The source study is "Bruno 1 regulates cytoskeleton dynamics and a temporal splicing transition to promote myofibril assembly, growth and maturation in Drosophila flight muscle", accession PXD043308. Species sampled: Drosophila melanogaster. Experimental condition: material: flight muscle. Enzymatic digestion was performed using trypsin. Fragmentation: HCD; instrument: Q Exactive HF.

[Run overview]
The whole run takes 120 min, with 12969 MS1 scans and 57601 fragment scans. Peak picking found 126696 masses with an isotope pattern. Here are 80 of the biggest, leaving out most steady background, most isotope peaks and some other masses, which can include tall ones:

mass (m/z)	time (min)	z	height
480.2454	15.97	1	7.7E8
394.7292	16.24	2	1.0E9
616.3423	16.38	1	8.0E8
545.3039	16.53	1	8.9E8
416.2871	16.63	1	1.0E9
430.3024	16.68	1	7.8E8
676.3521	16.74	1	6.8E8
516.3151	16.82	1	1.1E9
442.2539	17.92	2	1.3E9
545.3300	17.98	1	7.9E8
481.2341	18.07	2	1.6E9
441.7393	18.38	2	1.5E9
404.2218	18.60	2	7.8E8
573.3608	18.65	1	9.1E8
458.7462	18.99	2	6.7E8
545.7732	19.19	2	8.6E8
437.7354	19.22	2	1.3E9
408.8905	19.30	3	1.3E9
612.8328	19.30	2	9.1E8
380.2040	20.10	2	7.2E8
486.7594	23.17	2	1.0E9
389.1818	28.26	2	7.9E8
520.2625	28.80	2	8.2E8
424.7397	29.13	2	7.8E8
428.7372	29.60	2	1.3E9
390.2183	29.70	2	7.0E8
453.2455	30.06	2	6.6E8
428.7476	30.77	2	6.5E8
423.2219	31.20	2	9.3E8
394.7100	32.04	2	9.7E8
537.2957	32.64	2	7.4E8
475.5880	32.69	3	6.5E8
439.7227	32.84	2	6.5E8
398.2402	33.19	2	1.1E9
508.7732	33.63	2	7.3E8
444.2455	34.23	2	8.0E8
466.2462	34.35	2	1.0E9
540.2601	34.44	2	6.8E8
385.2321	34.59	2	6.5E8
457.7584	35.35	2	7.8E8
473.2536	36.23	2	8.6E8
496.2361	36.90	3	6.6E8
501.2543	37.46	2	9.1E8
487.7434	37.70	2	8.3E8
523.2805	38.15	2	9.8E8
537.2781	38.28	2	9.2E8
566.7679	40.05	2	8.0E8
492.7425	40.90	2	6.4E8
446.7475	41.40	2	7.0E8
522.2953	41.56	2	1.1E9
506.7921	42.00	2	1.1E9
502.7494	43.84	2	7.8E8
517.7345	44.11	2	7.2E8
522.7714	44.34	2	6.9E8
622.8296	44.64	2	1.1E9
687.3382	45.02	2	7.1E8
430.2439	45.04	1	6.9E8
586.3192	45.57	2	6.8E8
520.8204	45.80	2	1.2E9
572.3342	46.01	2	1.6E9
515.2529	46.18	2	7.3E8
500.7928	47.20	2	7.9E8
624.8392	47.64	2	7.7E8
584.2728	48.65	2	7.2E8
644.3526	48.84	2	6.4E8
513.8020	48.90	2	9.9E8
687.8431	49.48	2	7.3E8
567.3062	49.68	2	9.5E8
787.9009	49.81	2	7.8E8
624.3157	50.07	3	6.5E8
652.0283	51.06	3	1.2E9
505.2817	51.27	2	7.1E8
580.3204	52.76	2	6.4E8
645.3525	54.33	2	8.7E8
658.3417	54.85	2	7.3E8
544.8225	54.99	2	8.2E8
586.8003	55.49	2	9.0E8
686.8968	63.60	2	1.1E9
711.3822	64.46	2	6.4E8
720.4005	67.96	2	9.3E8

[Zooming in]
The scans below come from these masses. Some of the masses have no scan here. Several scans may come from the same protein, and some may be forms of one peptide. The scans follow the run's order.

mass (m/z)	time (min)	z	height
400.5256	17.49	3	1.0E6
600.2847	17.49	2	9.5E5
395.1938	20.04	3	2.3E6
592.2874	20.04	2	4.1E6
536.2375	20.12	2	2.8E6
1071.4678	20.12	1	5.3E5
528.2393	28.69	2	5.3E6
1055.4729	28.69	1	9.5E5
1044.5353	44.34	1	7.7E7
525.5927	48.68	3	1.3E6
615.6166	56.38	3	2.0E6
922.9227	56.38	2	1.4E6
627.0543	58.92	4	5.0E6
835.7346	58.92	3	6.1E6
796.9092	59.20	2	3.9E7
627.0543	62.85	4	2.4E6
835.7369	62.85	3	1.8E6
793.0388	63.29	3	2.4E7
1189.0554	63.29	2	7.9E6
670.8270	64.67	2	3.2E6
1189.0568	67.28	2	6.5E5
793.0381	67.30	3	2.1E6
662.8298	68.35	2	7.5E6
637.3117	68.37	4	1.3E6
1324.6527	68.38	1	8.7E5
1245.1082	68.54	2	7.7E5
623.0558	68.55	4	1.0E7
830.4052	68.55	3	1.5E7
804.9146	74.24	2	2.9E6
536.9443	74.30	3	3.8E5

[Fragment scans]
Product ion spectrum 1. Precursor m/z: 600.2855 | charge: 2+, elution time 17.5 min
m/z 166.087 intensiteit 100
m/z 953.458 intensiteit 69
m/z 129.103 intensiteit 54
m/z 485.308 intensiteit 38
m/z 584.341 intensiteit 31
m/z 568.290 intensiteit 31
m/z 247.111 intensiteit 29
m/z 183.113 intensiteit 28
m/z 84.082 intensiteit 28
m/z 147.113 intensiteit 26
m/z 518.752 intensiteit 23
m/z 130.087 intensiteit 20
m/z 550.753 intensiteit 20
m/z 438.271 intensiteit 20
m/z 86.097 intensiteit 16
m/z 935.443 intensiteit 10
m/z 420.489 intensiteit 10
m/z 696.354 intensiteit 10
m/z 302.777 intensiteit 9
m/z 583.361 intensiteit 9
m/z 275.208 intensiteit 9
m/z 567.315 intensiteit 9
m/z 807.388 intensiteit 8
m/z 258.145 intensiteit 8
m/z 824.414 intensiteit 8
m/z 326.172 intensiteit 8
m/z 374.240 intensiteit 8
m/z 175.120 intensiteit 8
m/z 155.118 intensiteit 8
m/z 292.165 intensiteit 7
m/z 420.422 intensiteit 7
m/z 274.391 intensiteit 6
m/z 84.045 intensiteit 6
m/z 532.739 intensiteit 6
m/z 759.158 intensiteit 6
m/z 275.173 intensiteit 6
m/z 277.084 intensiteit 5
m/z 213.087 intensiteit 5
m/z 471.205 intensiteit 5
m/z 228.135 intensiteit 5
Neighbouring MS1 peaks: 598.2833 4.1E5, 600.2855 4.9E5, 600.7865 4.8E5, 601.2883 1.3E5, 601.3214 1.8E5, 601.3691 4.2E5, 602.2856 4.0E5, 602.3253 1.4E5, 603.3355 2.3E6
Interpreted peaks: 84.05: imm. E-H2O | 84.08: imm. K-NH3 | 129.10: y1-H2O | 130.09: y1-NH3 | 147.11: y1 | 183.11: b2-CH4SO | 247.11: b2 | 275.21: y2 | 438.27: y3 | 518.75: y8-CH4SO²⁺ | 550.75: y8²⁺ | 567.32: y4 | 696.35: y5 | 807.39: y6-NH3 | 824.41: y6 | 935.44: y7-H2O | 953.46: y7
Peptide matches:
#1 VM[Oxidation]EQEEYKK, secure

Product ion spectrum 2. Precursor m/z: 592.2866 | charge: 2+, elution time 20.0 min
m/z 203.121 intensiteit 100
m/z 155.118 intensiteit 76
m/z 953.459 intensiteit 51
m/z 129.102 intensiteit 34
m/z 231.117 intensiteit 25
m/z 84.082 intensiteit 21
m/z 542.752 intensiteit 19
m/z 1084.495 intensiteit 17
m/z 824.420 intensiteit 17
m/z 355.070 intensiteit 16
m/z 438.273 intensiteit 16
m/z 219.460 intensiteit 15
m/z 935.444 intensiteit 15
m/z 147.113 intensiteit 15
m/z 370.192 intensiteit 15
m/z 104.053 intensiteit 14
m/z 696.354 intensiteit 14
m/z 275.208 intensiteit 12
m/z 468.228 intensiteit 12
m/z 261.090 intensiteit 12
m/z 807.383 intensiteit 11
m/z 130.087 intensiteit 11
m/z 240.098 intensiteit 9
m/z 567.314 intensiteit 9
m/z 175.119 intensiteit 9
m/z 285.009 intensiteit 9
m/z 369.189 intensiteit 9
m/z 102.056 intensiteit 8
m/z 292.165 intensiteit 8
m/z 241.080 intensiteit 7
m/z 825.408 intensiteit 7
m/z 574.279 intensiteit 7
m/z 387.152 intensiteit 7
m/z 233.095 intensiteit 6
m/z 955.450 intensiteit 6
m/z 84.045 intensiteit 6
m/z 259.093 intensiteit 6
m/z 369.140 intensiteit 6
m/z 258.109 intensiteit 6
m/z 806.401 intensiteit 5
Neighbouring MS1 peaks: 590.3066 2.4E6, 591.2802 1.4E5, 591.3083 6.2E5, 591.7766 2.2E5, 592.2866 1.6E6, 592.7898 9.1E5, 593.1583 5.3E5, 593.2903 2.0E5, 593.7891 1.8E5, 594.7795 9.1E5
Compared with scan 1, this peptide measures about 16.00 Da lighter. The peaks in common include scan 1's y1, y2, y3, y4, y5, y6 and y7. Shifted by that mass, divided by the ion's charge: scan 1's b2 to 231.12, y8²⁺ to 542.75.
Interpreted peaks: 84.05: imm. E-H2O | 84.08: imm. K-NH3 | 102.06: imm. E | 104.05: imm. M | 129.10: y1-H2O | 130.09: y1-NH3 | 147.11: y1 | 203.12: a2 | 231.12: b2 | 233.10: int. ME-CO | 240.10: int. EQ-H2O | 241.08: int. EE-H2O | 258.11: int. EQ | 259.09: int. EE | 261.09: int. ME | 275.21: y2 | 292.17: int. YK | 369.14: int. EQE-H2O | 387.15: int. EQE | 438.27: y3 | 468.23: y7-H2O²⁺ | 542.75: y8²⁺ | 567.31: y4 | 696.35: y5 | 806.40: y6-H2O | 807.38: y6-NH3 | 824.42: y6 | 935.44: y7-H2O | 953.46: y7 | 1084.50: y8
Peptide matches:
#1 VMEQEEYKK, secure

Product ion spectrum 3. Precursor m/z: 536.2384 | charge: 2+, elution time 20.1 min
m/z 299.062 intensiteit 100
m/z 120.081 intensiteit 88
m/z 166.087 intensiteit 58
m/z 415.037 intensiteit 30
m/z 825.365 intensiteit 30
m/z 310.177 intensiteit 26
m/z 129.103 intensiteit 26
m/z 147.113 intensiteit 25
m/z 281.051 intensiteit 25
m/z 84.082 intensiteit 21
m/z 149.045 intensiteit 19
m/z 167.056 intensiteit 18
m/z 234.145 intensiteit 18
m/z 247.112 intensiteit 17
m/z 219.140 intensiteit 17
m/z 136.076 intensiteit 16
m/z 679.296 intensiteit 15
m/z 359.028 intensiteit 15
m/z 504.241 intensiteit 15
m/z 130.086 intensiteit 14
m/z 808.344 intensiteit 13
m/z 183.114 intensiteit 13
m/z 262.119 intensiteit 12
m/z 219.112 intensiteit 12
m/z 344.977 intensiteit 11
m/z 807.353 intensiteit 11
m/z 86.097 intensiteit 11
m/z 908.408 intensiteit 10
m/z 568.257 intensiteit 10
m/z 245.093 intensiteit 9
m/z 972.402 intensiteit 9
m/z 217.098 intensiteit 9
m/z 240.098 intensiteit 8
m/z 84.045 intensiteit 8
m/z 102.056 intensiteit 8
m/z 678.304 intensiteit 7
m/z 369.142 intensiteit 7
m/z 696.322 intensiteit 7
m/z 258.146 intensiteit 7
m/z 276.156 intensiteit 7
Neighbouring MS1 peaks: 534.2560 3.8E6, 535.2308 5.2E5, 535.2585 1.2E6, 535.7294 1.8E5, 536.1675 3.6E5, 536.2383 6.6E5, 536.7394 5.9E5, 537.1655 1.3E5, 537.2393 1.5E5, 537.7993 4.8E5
Compared with scan 1, this peptide measures about 128.09 Da lighter. The peaks in common include that scan's b2 and y1. Moved by the same mass: scan 1's y3 to 310.18 (y2 here), y6 to 696.32 (y5 here), y7 to 825.37 (y6 here).
Interpreted peaks: 84.05: imm. E-H2O | 84.08: imm. K-NH3 | 102.06: imm. E | 129.10: y1-H2O | 130.09: y1-NH3 | 136.08: imm. Y | 147.11: y1 | 183.11: b2-CH4SO | 247.11: b2 | 310.18: y2 | 504.24: p-CH4SO²⁺ | 679.30: y5-NH3 | 696.32: y5 | 807.35: y6-H2O | 808.34: y6-NH3 | 825.37: y6 | 908.41: y7-CH4SO | 972.40: y7
Peptide matches:
#1 VM[Oxidation]EQEEYK, secure

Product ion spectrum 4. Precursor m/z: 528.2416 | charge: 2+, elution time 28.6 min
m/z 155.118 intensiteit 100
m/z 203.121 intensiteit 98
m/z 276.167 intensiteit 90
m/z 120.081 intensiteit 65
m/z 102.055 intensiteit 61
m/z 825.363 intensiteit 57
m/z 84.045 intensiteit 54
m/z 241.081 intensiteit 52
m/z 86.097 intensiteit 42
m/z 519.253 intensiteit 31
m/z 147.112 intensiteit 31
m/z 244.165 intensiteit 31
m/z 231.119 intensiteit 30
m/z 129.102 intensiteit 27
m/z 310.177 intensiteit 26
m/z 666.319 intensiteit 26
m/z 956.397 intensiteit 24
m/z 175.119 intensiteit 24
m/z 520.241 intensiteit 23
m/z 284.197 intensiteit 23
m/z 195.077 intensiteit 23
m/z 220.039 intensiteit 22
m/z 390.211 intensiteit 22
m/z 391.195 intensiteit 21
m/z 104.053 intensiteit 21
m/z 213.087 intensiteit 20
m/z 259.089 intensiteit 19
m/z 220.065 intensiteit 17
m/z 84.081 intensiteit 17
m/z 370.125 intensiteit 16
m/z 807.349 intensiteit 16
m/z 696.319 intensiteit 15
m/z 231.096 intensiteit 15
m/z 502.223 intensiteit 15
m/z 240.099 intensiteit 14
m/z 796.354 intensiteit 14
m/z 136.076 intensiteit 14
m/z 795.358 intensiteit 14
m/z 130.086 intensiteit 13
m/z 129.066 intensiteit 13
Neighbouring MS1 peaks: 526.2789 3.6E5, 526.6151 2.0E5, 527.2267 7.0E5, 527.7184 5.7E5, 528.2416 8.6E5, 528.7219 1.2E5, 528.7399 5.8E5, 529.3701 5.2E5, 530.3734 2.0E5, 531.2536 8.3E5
Compared with scan 3, this peptide measures about 15.99 Da lighter. Shared peaks include that scan's y1, y2, y5 and y6. Shifted by that mass: scan 3's b2 to 231.12, y7 to 956.40.
Interpreted peaks: 84.05: imm. E-H2O | 84.08: imm. K-NH3 | 102.06: imm. E | 104.05: imm. M | 129.10: y1-H2O | 130.09: y1-NH3 | 136.08: imm. Y | 147.11: y1 | 203.12: a2 | 231.12: b2 | 310.18: y2 | 696.32: y5 | 807.35: y6-H2O | 825.36: y6 | 956.40: y7
Peptide matches:
#1 VMEQEEYK, secure

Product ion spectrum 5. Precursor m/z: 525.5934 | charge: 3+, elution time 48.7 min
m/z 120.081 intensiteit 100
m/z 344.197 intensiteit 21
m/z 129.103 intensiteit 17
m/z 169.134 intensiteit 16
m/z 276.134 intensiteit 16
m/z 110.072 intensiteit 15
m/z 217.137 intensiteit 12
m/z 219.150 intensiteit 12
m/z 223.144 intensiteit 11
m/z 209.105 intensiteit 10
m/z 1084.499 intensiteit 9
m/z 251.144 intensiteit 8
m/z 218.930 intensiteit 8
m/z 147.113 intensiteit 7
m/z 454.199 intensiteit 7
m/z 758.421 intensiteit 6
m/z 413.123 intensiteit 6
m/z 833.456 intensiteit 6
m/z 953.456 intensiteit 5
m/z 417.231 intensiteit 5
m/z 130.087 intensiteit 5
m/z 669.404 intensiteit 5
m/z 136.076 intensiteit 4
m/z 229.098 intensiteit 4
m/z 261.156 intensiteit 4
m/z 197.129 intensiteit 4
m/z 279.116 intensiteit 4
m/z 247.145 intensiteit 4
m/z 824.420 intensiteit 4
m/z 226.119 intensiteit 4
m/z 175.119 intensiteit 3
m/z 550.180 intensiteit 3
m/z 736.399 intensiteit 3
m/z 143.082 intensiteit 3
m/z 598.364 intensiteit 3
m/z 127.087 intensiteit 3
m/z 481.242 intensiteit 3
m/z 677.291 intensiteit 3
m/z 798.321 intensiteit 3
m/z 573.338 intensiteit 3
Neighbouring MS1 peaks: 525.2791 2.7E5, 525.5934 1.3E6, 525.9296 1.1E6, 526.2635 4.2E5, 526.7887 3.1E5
Compared with scan 2, the neutral mass is about 391.20 Da heavier. The peaks in common include that scan's y1, y6, y7 and y8.
Interpreted peaks: 120.08: imm. F | 129.10: y1-H2O | 130.09: y1-NH3 | 136.08: imm. Y | 147.11: y1 | 217.14: a2 | 824.42: y6 | 953.46: y7 | 1084.50: y8
Peptide matches:
#1 IMFVMEQEEYKK, favoured

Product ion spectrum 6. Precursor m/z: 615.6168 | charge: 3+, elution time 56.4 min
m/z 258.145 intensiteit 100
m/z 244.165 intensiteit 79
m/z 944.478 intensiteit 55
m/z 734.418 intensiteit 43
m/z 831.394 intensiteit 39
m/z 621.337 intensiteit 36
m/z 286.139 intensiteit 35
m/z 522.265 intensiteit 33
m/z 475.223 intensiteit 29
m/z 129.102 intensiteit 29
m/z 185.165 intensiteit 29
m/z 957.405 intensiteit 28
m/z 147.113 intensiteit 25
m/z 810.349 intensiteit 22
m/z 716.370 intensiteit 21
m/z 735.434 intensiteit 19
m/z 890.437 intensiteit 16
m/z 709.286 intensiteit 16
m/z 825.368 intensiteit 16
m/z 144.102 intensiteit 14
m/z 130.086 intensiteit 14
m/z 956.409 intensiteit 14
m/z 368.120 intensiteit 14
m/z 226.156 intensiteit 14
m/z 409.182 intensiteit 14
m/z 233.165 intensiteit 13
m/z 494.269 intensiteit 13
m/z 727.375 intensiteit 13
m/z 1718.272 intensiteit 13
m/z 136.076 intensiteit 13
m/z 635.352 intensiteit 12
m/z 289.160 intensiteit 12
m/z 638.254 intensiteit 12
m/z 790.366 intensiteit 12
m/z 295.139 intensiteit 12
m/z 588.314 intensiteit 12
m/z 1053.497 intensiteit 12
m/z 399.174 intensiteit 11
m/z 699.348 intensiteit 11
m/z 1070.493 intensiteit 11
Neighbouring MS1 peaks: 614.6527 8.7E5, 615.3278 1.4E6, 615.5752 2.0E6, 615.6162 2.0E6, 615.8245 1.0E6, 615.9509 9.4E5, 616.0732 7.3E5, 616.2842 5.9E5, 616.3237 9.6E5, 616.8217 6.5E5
Relative to scan 4, the neutral mass is about 789.36 Da heavier. Shared peaks include that scan's y1, y6 and y7.
Interpreted peaks: 129.10: y1-H2O | 130.09: y1-NH3 | 136.08: imm. Y | 147.11: y1 | 399.17: b3 | 790.37: b6 | 825.37: y6 | 956.41: y7
Peptide matches:
#1 FNHIMFVMEQEEYK, probable

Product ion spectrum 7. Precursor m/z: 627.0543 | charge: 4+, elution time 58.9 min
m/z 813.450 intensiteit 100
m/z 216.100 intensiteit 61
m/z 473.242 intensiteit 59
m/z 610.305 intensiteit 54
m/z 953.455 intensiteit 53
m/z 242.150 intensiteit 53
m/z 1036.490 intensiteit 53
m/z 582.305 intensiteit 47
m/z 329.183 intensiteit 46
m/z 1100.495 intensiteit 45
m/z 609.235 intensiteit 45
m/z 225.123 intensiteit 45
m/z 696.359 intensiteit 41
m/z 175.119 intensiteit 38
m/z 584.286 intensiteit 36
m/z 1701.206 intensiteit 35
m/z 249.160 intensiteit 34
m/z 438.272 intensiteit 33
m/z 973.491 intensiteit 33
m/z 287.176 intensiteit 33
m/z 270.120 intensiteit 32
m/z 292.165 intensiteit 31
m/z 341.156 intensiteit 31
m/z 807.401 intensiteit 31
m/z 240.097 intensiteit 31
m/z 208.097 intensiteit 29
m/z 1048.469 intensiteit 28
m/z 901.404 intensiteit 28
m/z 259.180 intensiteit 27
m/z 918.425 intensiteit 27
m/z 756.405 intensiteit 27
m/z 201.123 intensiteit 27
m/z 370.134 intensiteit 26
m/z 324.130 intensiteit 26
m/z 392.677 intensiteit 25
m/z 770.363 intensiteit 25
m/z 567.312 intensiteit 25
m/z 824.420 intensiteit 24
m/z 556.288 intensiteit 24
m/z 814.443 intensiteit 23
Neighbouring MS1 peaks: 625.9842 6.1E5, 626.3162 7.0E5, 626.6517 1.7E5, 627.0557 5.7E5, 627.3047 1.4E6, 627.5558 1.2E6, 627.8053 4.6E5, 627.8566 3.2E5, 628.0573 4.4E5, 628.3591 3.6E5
Against scan 1, this peptide measures about 1305.63 Da heavier. The peaks in common include scan 1's y3, y4, y5, y6 and y7.
Interpreted peaks: 225.12: b2-NH3 | 242.15: b2 | 438.27: y3 | 567.31: y4 | 696.36: y5 | 807.40: y6-NH3 | 824.42: y6 | 953.46: y7 | 1036.49: y8-CH4SO | 1100.50: y8
Peptide matches:
#1 LQQFFNHIMFVM[Oxidation]EQEEYKK, probable

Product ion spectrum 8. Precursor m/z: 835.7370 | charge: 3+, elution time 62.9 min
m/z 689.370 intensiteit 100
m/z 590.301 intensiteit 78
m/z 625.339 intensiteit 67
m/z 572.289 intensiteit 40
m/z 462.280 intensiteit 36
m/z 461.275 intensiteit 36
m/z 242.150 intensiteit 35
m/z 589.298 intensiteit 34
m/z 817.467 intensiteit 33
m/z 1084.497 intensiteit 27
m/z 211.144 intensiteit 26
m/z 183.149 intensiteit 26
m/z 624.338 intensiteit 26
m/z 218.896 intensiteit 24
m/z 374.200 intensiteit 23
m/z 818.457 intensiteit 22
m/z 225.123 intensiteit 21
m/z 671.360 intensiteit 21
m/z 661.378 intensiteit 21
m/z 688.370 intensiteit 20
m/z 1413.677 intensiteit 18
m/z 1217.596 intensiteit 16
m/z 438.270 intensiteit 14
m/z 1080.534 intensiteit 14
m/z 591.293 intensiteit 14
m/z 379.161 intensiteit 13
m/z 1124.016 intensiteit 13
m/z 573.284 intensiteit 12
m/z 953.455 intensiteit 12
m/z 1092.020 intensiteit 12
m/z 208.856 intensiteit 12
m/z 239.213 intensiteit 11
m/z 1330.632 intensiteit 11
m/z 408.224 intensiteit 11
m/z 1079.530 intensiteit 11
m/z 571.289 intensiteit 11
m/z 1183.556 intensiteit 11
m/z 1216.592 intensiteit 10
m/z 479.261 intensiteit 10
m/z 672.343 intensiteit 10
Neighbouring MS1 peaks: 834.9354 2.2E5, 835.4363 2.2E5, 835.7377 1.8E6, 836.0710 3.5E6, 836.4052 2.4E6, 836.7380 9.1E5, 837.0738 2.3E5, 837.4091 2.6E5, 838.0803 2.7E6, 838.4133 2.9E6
The same neutral mass as scan 7, in a different charge state, but 4 min later. A modification may sit on another residue here, which would move the fragments between the two sites. Recurring here: that scan's b2, y3 and y7.
Interpreted peaks: 225.12: b2-NH3 | 242.15: b2 | 438.27: y3 | 953.46: y7 | 1084.50: y8 | 1124.02: y17-NH3²⁺ | 1183.56: y9 | 1330.63: y10 | 1413.68: y11-CH4SO
Peptide matches:
#1 LQQFFNHIM[Oxidation]FVMEQEEYKK, probable

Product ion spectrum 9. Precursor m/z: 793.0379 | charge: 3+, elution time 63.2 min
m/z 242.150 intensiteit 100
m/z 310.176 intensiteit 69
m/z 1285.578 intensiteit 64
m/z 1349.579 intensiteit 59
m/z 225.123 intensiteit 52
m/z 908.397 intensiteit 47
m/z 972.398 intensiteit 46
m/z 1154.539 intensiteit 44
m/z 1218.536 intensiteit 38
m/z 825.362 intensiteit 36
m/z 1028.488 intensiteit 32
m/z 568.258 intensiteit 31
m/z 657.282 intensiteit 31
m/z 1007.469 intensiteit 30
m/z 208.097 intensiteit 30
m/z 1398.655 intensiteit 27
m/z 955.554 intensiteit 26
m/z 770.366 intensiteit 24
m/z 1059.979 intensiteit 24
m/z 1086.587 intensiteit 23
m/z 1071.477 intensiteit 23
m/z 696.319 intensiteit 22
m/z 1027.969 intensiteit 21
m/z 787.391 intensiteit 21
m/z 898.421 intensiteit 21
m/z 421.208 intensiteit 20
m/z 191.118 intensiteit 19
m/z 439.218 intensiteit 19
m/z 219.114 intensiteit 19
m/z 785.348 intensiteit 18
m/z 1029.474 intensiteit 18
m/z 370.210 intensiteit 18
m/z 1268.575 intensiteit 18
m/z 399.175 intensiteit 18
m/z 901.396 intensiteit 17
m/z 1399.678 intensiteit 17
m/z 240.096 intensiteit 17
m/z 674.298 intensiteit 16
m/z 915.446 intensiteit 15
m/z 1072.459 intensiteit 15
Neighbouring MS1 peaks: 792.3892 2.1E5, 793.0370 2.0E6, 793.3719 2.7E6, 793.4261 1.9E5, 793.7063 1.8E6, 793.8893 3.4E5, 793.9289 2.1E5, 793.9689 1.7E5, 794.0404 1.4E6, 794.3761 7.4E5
Compared with scan 7, this peptide measures about 128.10 Da lighter. The peaks in common include scan 7's b2. Shifted by that mass: scan 7's y3 to 310.18 (y2 here), y4 to 439.22 (y3 here), y5 to 568.26 (y4 here), y6 to 696.32 (y5 here), y7 to 825.36 (y6 here).
Interpreted peaks: 225.12: b2-NH3 | 242.15: b2 | 310.18: y2 | 370.21: b3 | 399.18: int. FNH | 421.21: y3-H2O | 439.22: y3 | 568.26: y4 | 696.32: y5 | 825.36: y6 | 898.42: b7-NH3 | 908.40: y7-CH4SO | 915.45: b7 | 972.40: y7 | 1007.47: y8-CH4SO | 1059.98: y16-NH3²⁺ | 1071.48: y8 | 1154.54: y9-CH4SO | 1218.54: y9 | 1285.58: y10-CH4SO | 1349.58: y10 | 1398.66: y11-CH4SO
Peptide matches:
#1 LQQFFNHIMFVM[Oxidation]EQEEYK, secure

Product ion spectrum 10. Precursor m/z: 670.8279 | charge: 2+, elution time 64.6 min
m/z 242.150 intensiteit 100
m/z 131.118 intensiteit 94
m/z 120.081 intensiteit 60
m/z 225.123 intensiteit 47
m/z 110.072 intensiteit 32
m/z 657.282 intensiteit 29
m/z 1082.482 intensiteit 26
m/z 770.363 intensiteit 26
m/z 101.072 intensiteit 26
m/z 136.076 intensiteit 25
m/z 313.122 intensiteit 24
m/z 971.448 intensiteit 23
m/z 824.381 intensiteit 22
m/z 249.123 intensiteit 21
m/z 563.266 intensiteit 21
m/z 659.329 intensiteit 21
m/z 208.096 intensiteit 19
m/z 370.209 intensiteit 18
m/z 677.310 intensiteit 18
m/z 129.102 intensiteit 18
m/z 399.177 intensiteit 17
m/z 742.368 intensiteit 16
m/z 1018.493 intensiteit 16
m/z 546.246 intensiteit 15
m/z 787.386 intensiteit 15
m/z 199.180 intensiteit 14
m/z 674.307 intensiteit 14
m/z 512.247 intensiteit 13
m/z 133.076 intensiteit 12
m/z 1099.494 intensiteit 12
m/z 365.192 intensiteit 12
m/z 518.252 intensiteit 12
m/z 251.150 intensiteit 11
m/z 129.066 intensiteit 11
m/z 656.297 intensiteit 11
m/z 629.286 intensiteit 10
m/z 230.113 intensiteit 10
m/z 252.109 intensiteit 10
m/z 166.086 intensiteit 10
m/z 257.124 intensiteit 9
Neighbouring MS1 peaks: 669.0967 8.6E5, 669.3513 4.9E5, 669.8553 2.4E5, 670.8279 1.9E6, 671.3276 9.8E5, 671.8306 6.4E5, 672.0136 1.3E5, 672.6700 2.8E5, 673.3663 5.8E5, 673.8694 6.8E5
Relative to scan 9, this peptide measures about 1036.45 Da lighter. Shared peaks include that scan's b2 and b3. Shifted by that mass: scan 9's y10 to 313.12 (y2 here).
Interpreted peaks: 101.07: imm. Q | 110.07: imm. H | 120.08: imm. F | 166.09: y1 | 225.12: b2-NH3 | 242.15: b2 | 249.12: y2-CH4SO | 251.15: int. HI | 252.11: int. NH | 257.12: int. QQ | 313.12: y2 | 365.19: int. NHI | 370.21: b3 | 399.18: int. FNH | 546.25: int. FFNH | 563.27: y4 | 677.31: y5 | 824.38: y6 | 971.45: y7 | 1082.48: y8-NH3
Peptide matches:
#1 LQQFFNHIM[Oxidation]F, secure

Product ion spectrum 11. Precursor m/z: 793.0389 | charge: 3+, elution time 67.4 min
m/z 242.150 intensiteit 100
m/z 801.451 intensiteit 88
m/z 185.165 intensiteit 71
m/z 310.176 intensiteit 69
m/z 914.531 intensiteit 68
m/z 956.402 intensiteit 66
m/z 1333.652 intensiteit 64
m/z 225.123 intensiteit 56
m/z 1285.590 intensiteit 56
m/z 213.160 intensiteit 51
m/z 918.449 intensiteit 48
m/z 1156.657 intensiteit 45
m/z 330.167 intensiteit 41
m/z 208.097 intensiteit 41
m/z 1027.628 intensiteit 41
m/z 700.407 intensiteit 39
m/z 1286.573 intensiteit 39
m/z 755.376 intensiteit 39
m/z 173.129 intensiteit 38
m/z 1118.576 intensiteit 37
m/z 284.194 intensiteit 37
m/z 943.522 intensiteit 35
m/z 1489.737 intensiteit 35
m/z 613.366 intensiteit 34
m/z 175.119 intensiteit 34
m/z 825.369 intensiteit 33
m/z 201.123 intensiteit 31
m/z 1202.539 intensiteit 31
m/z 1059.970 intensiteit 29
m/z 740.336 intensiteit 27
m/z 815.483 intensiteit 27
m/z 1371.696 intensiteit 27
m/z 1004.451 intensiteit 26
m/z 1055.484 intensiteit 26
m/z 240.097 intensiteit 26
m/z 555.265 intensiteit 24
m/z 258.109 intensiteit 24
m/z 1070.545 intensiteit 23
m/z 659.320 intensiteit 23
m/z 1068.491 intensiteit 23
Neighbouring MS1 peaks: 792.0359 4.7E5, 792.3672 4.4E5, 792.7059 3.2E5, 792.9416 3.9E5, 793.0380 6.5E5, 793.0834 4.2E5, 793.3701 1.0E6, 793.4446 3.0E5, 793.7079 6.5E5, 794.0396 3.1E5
Same precursor as scan 9, but 4 min later. A modification may sit on another residue here, which would move the fragments between the two sites. Shared peaks include that scan's b2, y2 and y6.
Interpreted peaks: 225.12: b2-NH3 | 242.15: b2 | 310.18: y2 | 825.37: y6 | 956.40: y7 | 1004.45: y15²⁺ | 1055.48: y8 | 1059.97: y16-NH3²⁺ | 1068.49: y16²⁺ | 1202.54: y9
Peptide matches:
#1 LQQFFNHIM[Oxidation]FVMEQEEYK, probable

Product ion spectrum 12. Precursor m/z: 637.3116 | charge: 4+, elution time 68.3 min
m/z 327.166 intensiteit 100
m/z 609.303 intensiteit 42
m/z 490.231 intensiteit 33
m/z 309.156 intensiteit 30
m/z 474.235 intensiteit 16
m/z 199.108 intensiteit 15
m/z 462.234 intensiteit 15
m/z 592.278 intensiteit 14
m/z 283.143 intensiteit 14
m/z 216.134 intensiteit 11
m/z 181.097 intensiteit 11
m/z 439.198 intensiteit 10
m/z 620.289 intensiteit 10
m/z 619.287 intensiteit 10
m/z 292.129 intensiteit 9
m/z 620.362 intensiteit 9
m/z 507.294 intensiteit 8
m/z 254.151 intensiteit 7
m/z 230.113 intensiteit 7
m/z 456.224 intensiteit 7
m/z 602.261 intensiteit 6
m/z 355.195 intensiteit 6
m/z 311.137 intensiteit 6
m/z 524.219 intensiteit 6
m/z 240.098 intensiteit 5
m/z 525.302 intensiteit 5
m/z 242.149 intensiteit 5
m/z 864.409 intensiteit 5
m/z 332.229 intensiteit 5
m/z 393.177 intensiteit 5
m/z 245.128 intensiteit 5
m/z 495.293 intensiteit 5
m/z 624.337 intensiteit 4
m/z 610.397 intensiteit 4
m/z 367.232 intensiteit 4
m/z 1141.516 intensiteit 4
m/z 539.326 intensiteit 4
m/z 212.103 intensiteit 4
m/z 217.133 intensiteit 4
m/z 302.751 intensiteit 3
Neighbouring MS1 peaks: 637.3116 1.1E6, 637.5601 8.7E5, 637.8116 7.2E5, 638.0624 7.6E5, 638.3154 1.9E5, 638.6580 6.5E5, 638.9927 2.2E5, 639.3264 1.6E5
Interpreted peaks: 242.15: b2 | 332.23: y2 | 495.29: y3 | 624.34: y4 | 864.41: y6-NH3 | 1141.52: y8
Peptide matches:
#1 LQQFFNHIMFVMEQEEYK[Carbamidomethyl]K, outside chance

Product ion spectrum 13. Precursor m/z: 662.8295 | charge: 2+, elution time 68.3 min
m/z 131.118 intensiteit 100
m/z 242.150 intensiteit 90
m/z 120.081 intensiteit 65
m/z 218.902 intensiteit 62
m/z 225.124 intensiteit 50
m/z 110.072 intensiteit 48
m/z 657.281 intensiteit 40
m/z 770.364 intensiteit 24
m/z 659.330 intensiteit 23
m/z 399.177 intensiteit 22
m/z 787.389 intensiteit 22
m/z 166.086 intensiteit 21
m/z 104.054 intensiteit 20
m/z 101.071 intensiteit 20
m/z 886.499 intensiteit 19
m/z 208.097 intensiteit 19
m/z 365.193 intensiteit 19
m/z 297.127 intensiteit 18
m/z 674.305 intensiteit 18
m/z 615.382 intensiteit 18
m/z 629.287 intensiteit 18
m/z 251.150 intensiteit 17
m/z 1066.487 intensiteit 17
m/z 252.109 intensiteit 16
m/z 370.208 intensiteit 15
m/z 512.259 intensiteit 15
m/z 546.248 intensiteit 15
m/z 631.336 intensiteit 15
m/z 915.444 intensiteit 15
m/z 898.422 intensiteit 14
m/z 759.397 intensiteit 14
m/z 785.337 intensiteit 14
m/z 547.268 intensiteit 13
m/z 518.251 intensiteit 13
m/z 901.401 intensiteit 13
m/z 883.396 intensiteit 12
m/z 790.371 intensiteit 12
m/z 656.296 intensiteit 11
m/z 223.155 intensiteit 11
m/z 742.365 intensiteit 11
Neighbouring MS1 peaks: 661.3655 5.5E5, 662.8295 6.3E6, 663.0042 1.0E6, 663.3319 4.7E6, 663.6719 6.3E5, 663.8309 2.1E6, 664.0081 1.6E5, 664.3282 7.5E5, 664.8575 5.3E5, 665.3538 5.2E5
Compared with scan 10, this peptide measures about 16.00 Da lighter. Shared peaks include that scan's b2, b3 and y1. Shifted by that mass: that scan's y2 to 297.13, y4 to 547.27.
Interpreted peaks: 101.07: imm. Q | 104.05: imm. M | 110.07: imm. H | 120.08: imm. F | 166.09: y1 | 225.12: b2-NH3 | 242.15: b2 | 297.13: y2 | 365.19: int. NHI | 370.21: b3 | 399.18: int. FNH | 512.26: int. FNHI | 546.25: int. FFNH | 547.27: y4 | 898.42: b7-NH3 | 915.44: b7 | 1066.49: y8-NH3
Peptide matches:
#1 LQQFFNHIMF, secure

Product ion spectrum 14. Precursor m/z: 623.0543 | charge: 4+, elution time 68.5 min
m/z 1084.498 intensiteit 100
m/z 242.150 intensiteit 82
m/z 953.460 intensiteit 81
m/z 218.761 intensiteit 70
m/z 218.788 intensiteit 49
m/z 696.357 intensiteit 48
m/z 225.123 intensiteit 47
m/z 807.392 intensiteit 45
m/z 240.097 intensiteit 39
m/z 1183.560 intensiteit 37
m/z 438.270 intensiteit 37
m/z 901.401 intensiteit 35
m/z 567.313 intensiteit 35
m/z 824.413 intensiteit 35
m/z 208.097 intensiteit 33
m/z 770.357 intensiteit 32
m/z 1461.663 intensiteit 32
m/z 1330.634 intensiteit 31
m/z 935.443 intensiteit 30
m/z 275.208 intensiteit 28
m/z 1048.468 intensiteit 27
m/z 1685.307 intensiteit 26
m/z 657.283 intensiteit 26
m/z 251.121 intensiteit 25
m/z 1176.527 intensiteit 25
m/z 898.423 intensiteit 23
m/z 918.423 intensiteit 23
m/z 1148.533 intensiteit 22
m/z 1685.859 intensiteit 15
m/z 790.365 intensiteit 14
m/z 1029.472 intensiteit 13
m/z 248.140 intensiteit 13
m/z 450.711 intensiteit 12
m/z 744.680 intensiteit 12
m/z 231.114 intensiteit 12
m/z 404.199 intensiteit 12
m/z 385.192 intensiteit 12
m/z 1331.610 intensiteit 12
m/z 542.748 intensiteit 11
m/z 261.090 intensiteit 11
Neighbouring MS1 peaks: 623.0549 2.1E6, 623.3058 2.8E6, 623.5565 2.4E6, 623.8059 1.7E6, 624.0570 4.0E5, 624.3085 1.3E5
Relative to scan 7, the neutral mass is about 16.00 Da lighter. Shared peaks include that scan's b2, y3, y4, y5, y6 and y7. Shifted by that mass: that scan's y8 to 1084.50.
Interpreted peaks: 225.12: b2-NH3 | 231.11: int. VM | 242.15: b2 | 261.09: int. ME | 275.21: y2 | 404.20: y6-NH3²⁺ | 438.27: y3 | 542.75: y8²⁺ | 567.31: y4 | 696.36: y5 | 807.39: y6-NH3 | 824.41: y6 | 898.42: b7-NH3 | 935.44: y7-H2O | 953.46: y7 | 1084.50: y8 | 1183.56: y9 | 1330.63: y10 | 1461.66: y11
Peptide matches:
#1 LQQFFNHIMFVMEQEEYKK, secure

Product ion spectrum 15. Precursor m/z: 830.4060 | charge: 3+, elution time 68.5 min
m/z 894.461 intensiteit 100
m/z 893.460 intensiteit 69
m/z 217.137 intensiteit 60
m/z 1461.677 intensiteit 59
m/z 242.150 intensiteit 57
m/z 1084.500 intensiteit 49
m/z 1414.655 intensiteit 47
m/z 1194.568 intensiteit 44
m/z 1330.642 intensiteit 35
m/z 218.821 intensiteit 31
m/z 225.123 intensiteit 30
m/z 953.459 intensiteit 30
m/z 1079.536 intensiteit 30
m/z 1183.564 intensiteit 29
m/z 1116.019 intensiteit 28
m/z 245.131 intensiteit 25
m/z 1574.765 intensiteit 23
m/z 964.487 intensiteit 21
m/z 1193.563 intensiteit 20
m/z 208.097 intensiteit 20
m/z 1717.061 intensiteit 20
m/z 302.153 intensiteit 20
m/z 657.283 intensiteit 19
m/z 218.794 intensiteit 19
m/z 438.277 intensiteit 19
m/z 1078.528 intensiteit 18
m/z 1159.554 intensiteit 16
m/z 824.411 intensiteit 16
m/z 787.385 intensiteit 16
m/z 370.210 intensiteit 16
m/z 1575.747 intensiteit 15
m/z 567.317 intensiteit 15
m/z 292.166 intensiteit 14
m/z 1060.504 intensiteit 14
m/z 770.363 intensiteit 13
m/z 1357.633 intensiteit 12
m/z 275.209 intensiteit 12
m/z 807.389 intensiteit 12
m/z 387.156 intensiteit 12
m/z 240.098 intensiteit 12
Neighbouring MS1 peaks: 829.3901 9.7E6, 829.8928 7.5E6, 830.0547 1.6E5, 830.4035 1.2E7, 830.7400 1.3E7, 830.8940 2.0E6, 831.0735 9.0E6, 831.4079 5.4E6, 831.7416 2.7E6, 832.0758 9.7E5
Same neutral mass as scan 14, at another charge and at about the same time. Shared peaks include scan 14's y3, y4, y6, y7, y8, y9, y10 and y11.
Interpreted peaks: 217.14: int. IM-CO | 225.12: b2-NH3 | 242.15: b2 | 245.13: int. IM | 275.21: y2 | 292.17: int. YK | 370.21: b3 | 438.28: y3 | 567.32: y4 | 807.39: y6-NH3 | 824.41: y6 | 953.46: y7 | 1060.50: y16²⁺ | 1084.50: y8 | 1116.02: y17-NH3²⁺ | 1183.56: y9 | 1330.64: y10 | 1461.68: y11 | 1574.77: y12
Peptide matches:
#1 LQQFFNHIMFVMEQEEYKK, secure

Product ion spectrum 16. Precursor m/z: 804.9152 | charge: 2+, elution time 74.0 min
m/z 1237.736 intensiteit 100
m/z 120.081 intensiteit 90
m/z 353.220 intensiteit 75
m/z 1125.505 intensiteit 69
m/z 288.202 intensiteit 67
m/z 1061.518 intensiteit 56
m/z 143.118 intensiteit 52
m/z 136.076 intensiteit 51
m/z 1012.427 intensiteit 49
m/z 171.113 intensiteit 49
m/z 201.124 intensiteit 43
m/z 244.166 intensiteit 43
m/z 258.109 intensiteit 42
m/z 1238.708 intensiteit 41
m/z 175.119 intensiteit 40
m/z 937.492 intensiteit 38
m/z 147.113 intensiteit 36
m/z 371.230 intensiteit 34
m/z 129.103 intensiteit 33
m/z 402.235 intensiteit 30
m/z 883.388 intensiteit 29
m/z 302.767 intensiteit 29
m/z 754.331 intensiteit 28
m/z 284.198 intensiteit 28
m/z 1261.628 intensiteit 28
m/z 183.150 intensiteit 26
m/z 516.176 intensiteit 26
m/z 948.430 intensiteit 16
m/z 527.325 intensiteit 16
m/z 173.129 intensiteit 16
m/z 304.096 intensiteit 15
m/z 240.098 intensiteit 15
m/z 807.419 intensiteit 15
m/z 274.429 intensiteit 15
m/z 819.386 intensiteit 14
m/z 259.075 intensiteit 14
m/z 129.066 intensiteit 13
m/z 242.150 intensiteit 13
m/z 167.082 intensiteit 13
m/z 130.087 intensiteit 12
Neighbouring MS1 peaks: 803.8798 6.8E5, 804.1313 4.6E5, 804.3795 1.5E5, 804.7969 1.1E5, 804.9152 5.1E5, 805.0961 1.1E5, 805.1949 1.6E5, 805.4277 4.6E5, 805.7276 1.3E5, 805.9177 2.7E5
Interpreted peaks: 120.08: imm. F | 129.10: y1-H2O | 130.09: y1-NH3 | 143.12: a2 | 147.11: y1 | 171.11: b2 | 173.13: int. LS-CO | 201.12: int. LS | 244.17: y2 | 284.20: b3 | 353.22: b4-H2O | 371.23: b4 | 819.39: y7-CH4SO | 883.39: y7 | 948.43: y8-CH4SO | 1012.43: y8 | 1061.52: y9-CH4SO | 1125.51: y9 | 1261.63: y11-CH4SO
Peptide matches:
#1 GILSILEEESM[Oxidation]FPK, secure

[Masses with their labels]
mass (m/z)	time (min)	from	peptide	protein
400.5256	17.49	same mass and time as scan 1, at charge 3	VM[Oxidation]EQEEYKK	Mhc
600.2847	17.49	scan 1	VM[Oxidation]EQEEYKK	Mhc
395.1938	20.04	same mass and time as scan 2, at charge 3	VMEQEEYKK	Mhc
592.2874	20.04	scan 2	VMEQEEYKK	Mhc
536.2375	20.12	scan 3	VM[Oxidation]EQEEYK	Mhc
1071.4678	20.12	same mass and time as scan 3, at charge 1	VM[Oxidation]EQEEYK	Mhc
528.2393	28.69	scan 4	VMEQEEYK	Mhc
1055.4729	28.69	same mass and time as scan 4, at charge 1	VMEQEEYK	Mhc
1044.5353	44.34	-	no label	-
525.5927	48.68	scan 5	IMFVMEQEEYKK (uncertain)	Mhc, if the peptide is right
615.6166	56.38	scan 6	FNHIMFVMEQEEYK	Mhc
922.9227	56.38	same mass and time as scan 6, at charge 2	FNHIMFVMEQEEYK	Mhc
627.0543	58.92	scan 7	LQQFFNHIMFVM[Oxidation]EQEEYKK	Mhc
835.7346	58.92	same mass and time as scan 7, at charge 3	LQQFFNHIMFVM[Oxidation]EQEEYKK	Mhc
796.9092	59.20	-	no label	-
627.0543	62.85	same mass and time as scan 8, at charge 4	LQQFFNHIM[Oxidation]FVMEQEEYKK	Mhc
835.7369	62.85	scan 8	LQQFFNHIM[Oxidation]FVMEQEEYKK	Mhc
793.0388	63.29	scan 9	LQQFFNHIMFVM[Oxidation]EQEEYK	Mhc
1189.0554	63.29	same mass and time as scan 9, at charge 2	LQQFFNHIMFVM[Oxidation]EQEEYK	Mhc
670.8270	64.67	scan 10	LQQFFNHIM[Oxidation]F	Mhc
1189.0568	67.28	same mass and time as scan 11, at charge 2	LQQFFNHIM[Oxidation]FVMEQEEYK	Mhc
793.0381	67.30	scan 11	LQQFFNHIM[Oxidation]FVMEQEEYK	Mhc
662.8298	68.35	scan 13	LQQFFNHIMF	Mhc
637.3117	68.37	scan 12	LQQFFNHIMFVMEQEEYK[Carbamidomethyl]K (only a guess)	Mhc, if the peptide is right
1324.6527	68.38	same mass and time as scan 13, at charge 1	LQQFFNHIMF	Mhc
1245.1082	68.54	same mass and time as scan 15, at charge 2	LQQFFNHIMFVMEQEEYKK	Mhc
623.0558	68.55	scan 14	LQQFFNHIMFVMEQEEYKK	Mhc
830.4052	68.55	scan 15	LQQFFNHIMFVMEQEEYKK	Mhc
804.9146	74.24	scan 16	GILSILEEESM[Oxidation]FPK	Mhc
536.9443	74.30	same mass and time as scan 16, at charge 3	GILSILEEESM[Oxidation]FPK	Mhc

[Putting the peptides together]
- Scans 1, 2, 3, 4, 6, 7, 8, 9, 10, 11, 13, 14, 15 and 16: 7 peptides of Myosin heavy chain, muscle (Mhc, P05661). These scans cover residues 484-502 and 528-541 of its 1962 residues. Scans 5 and 12 may belong here too.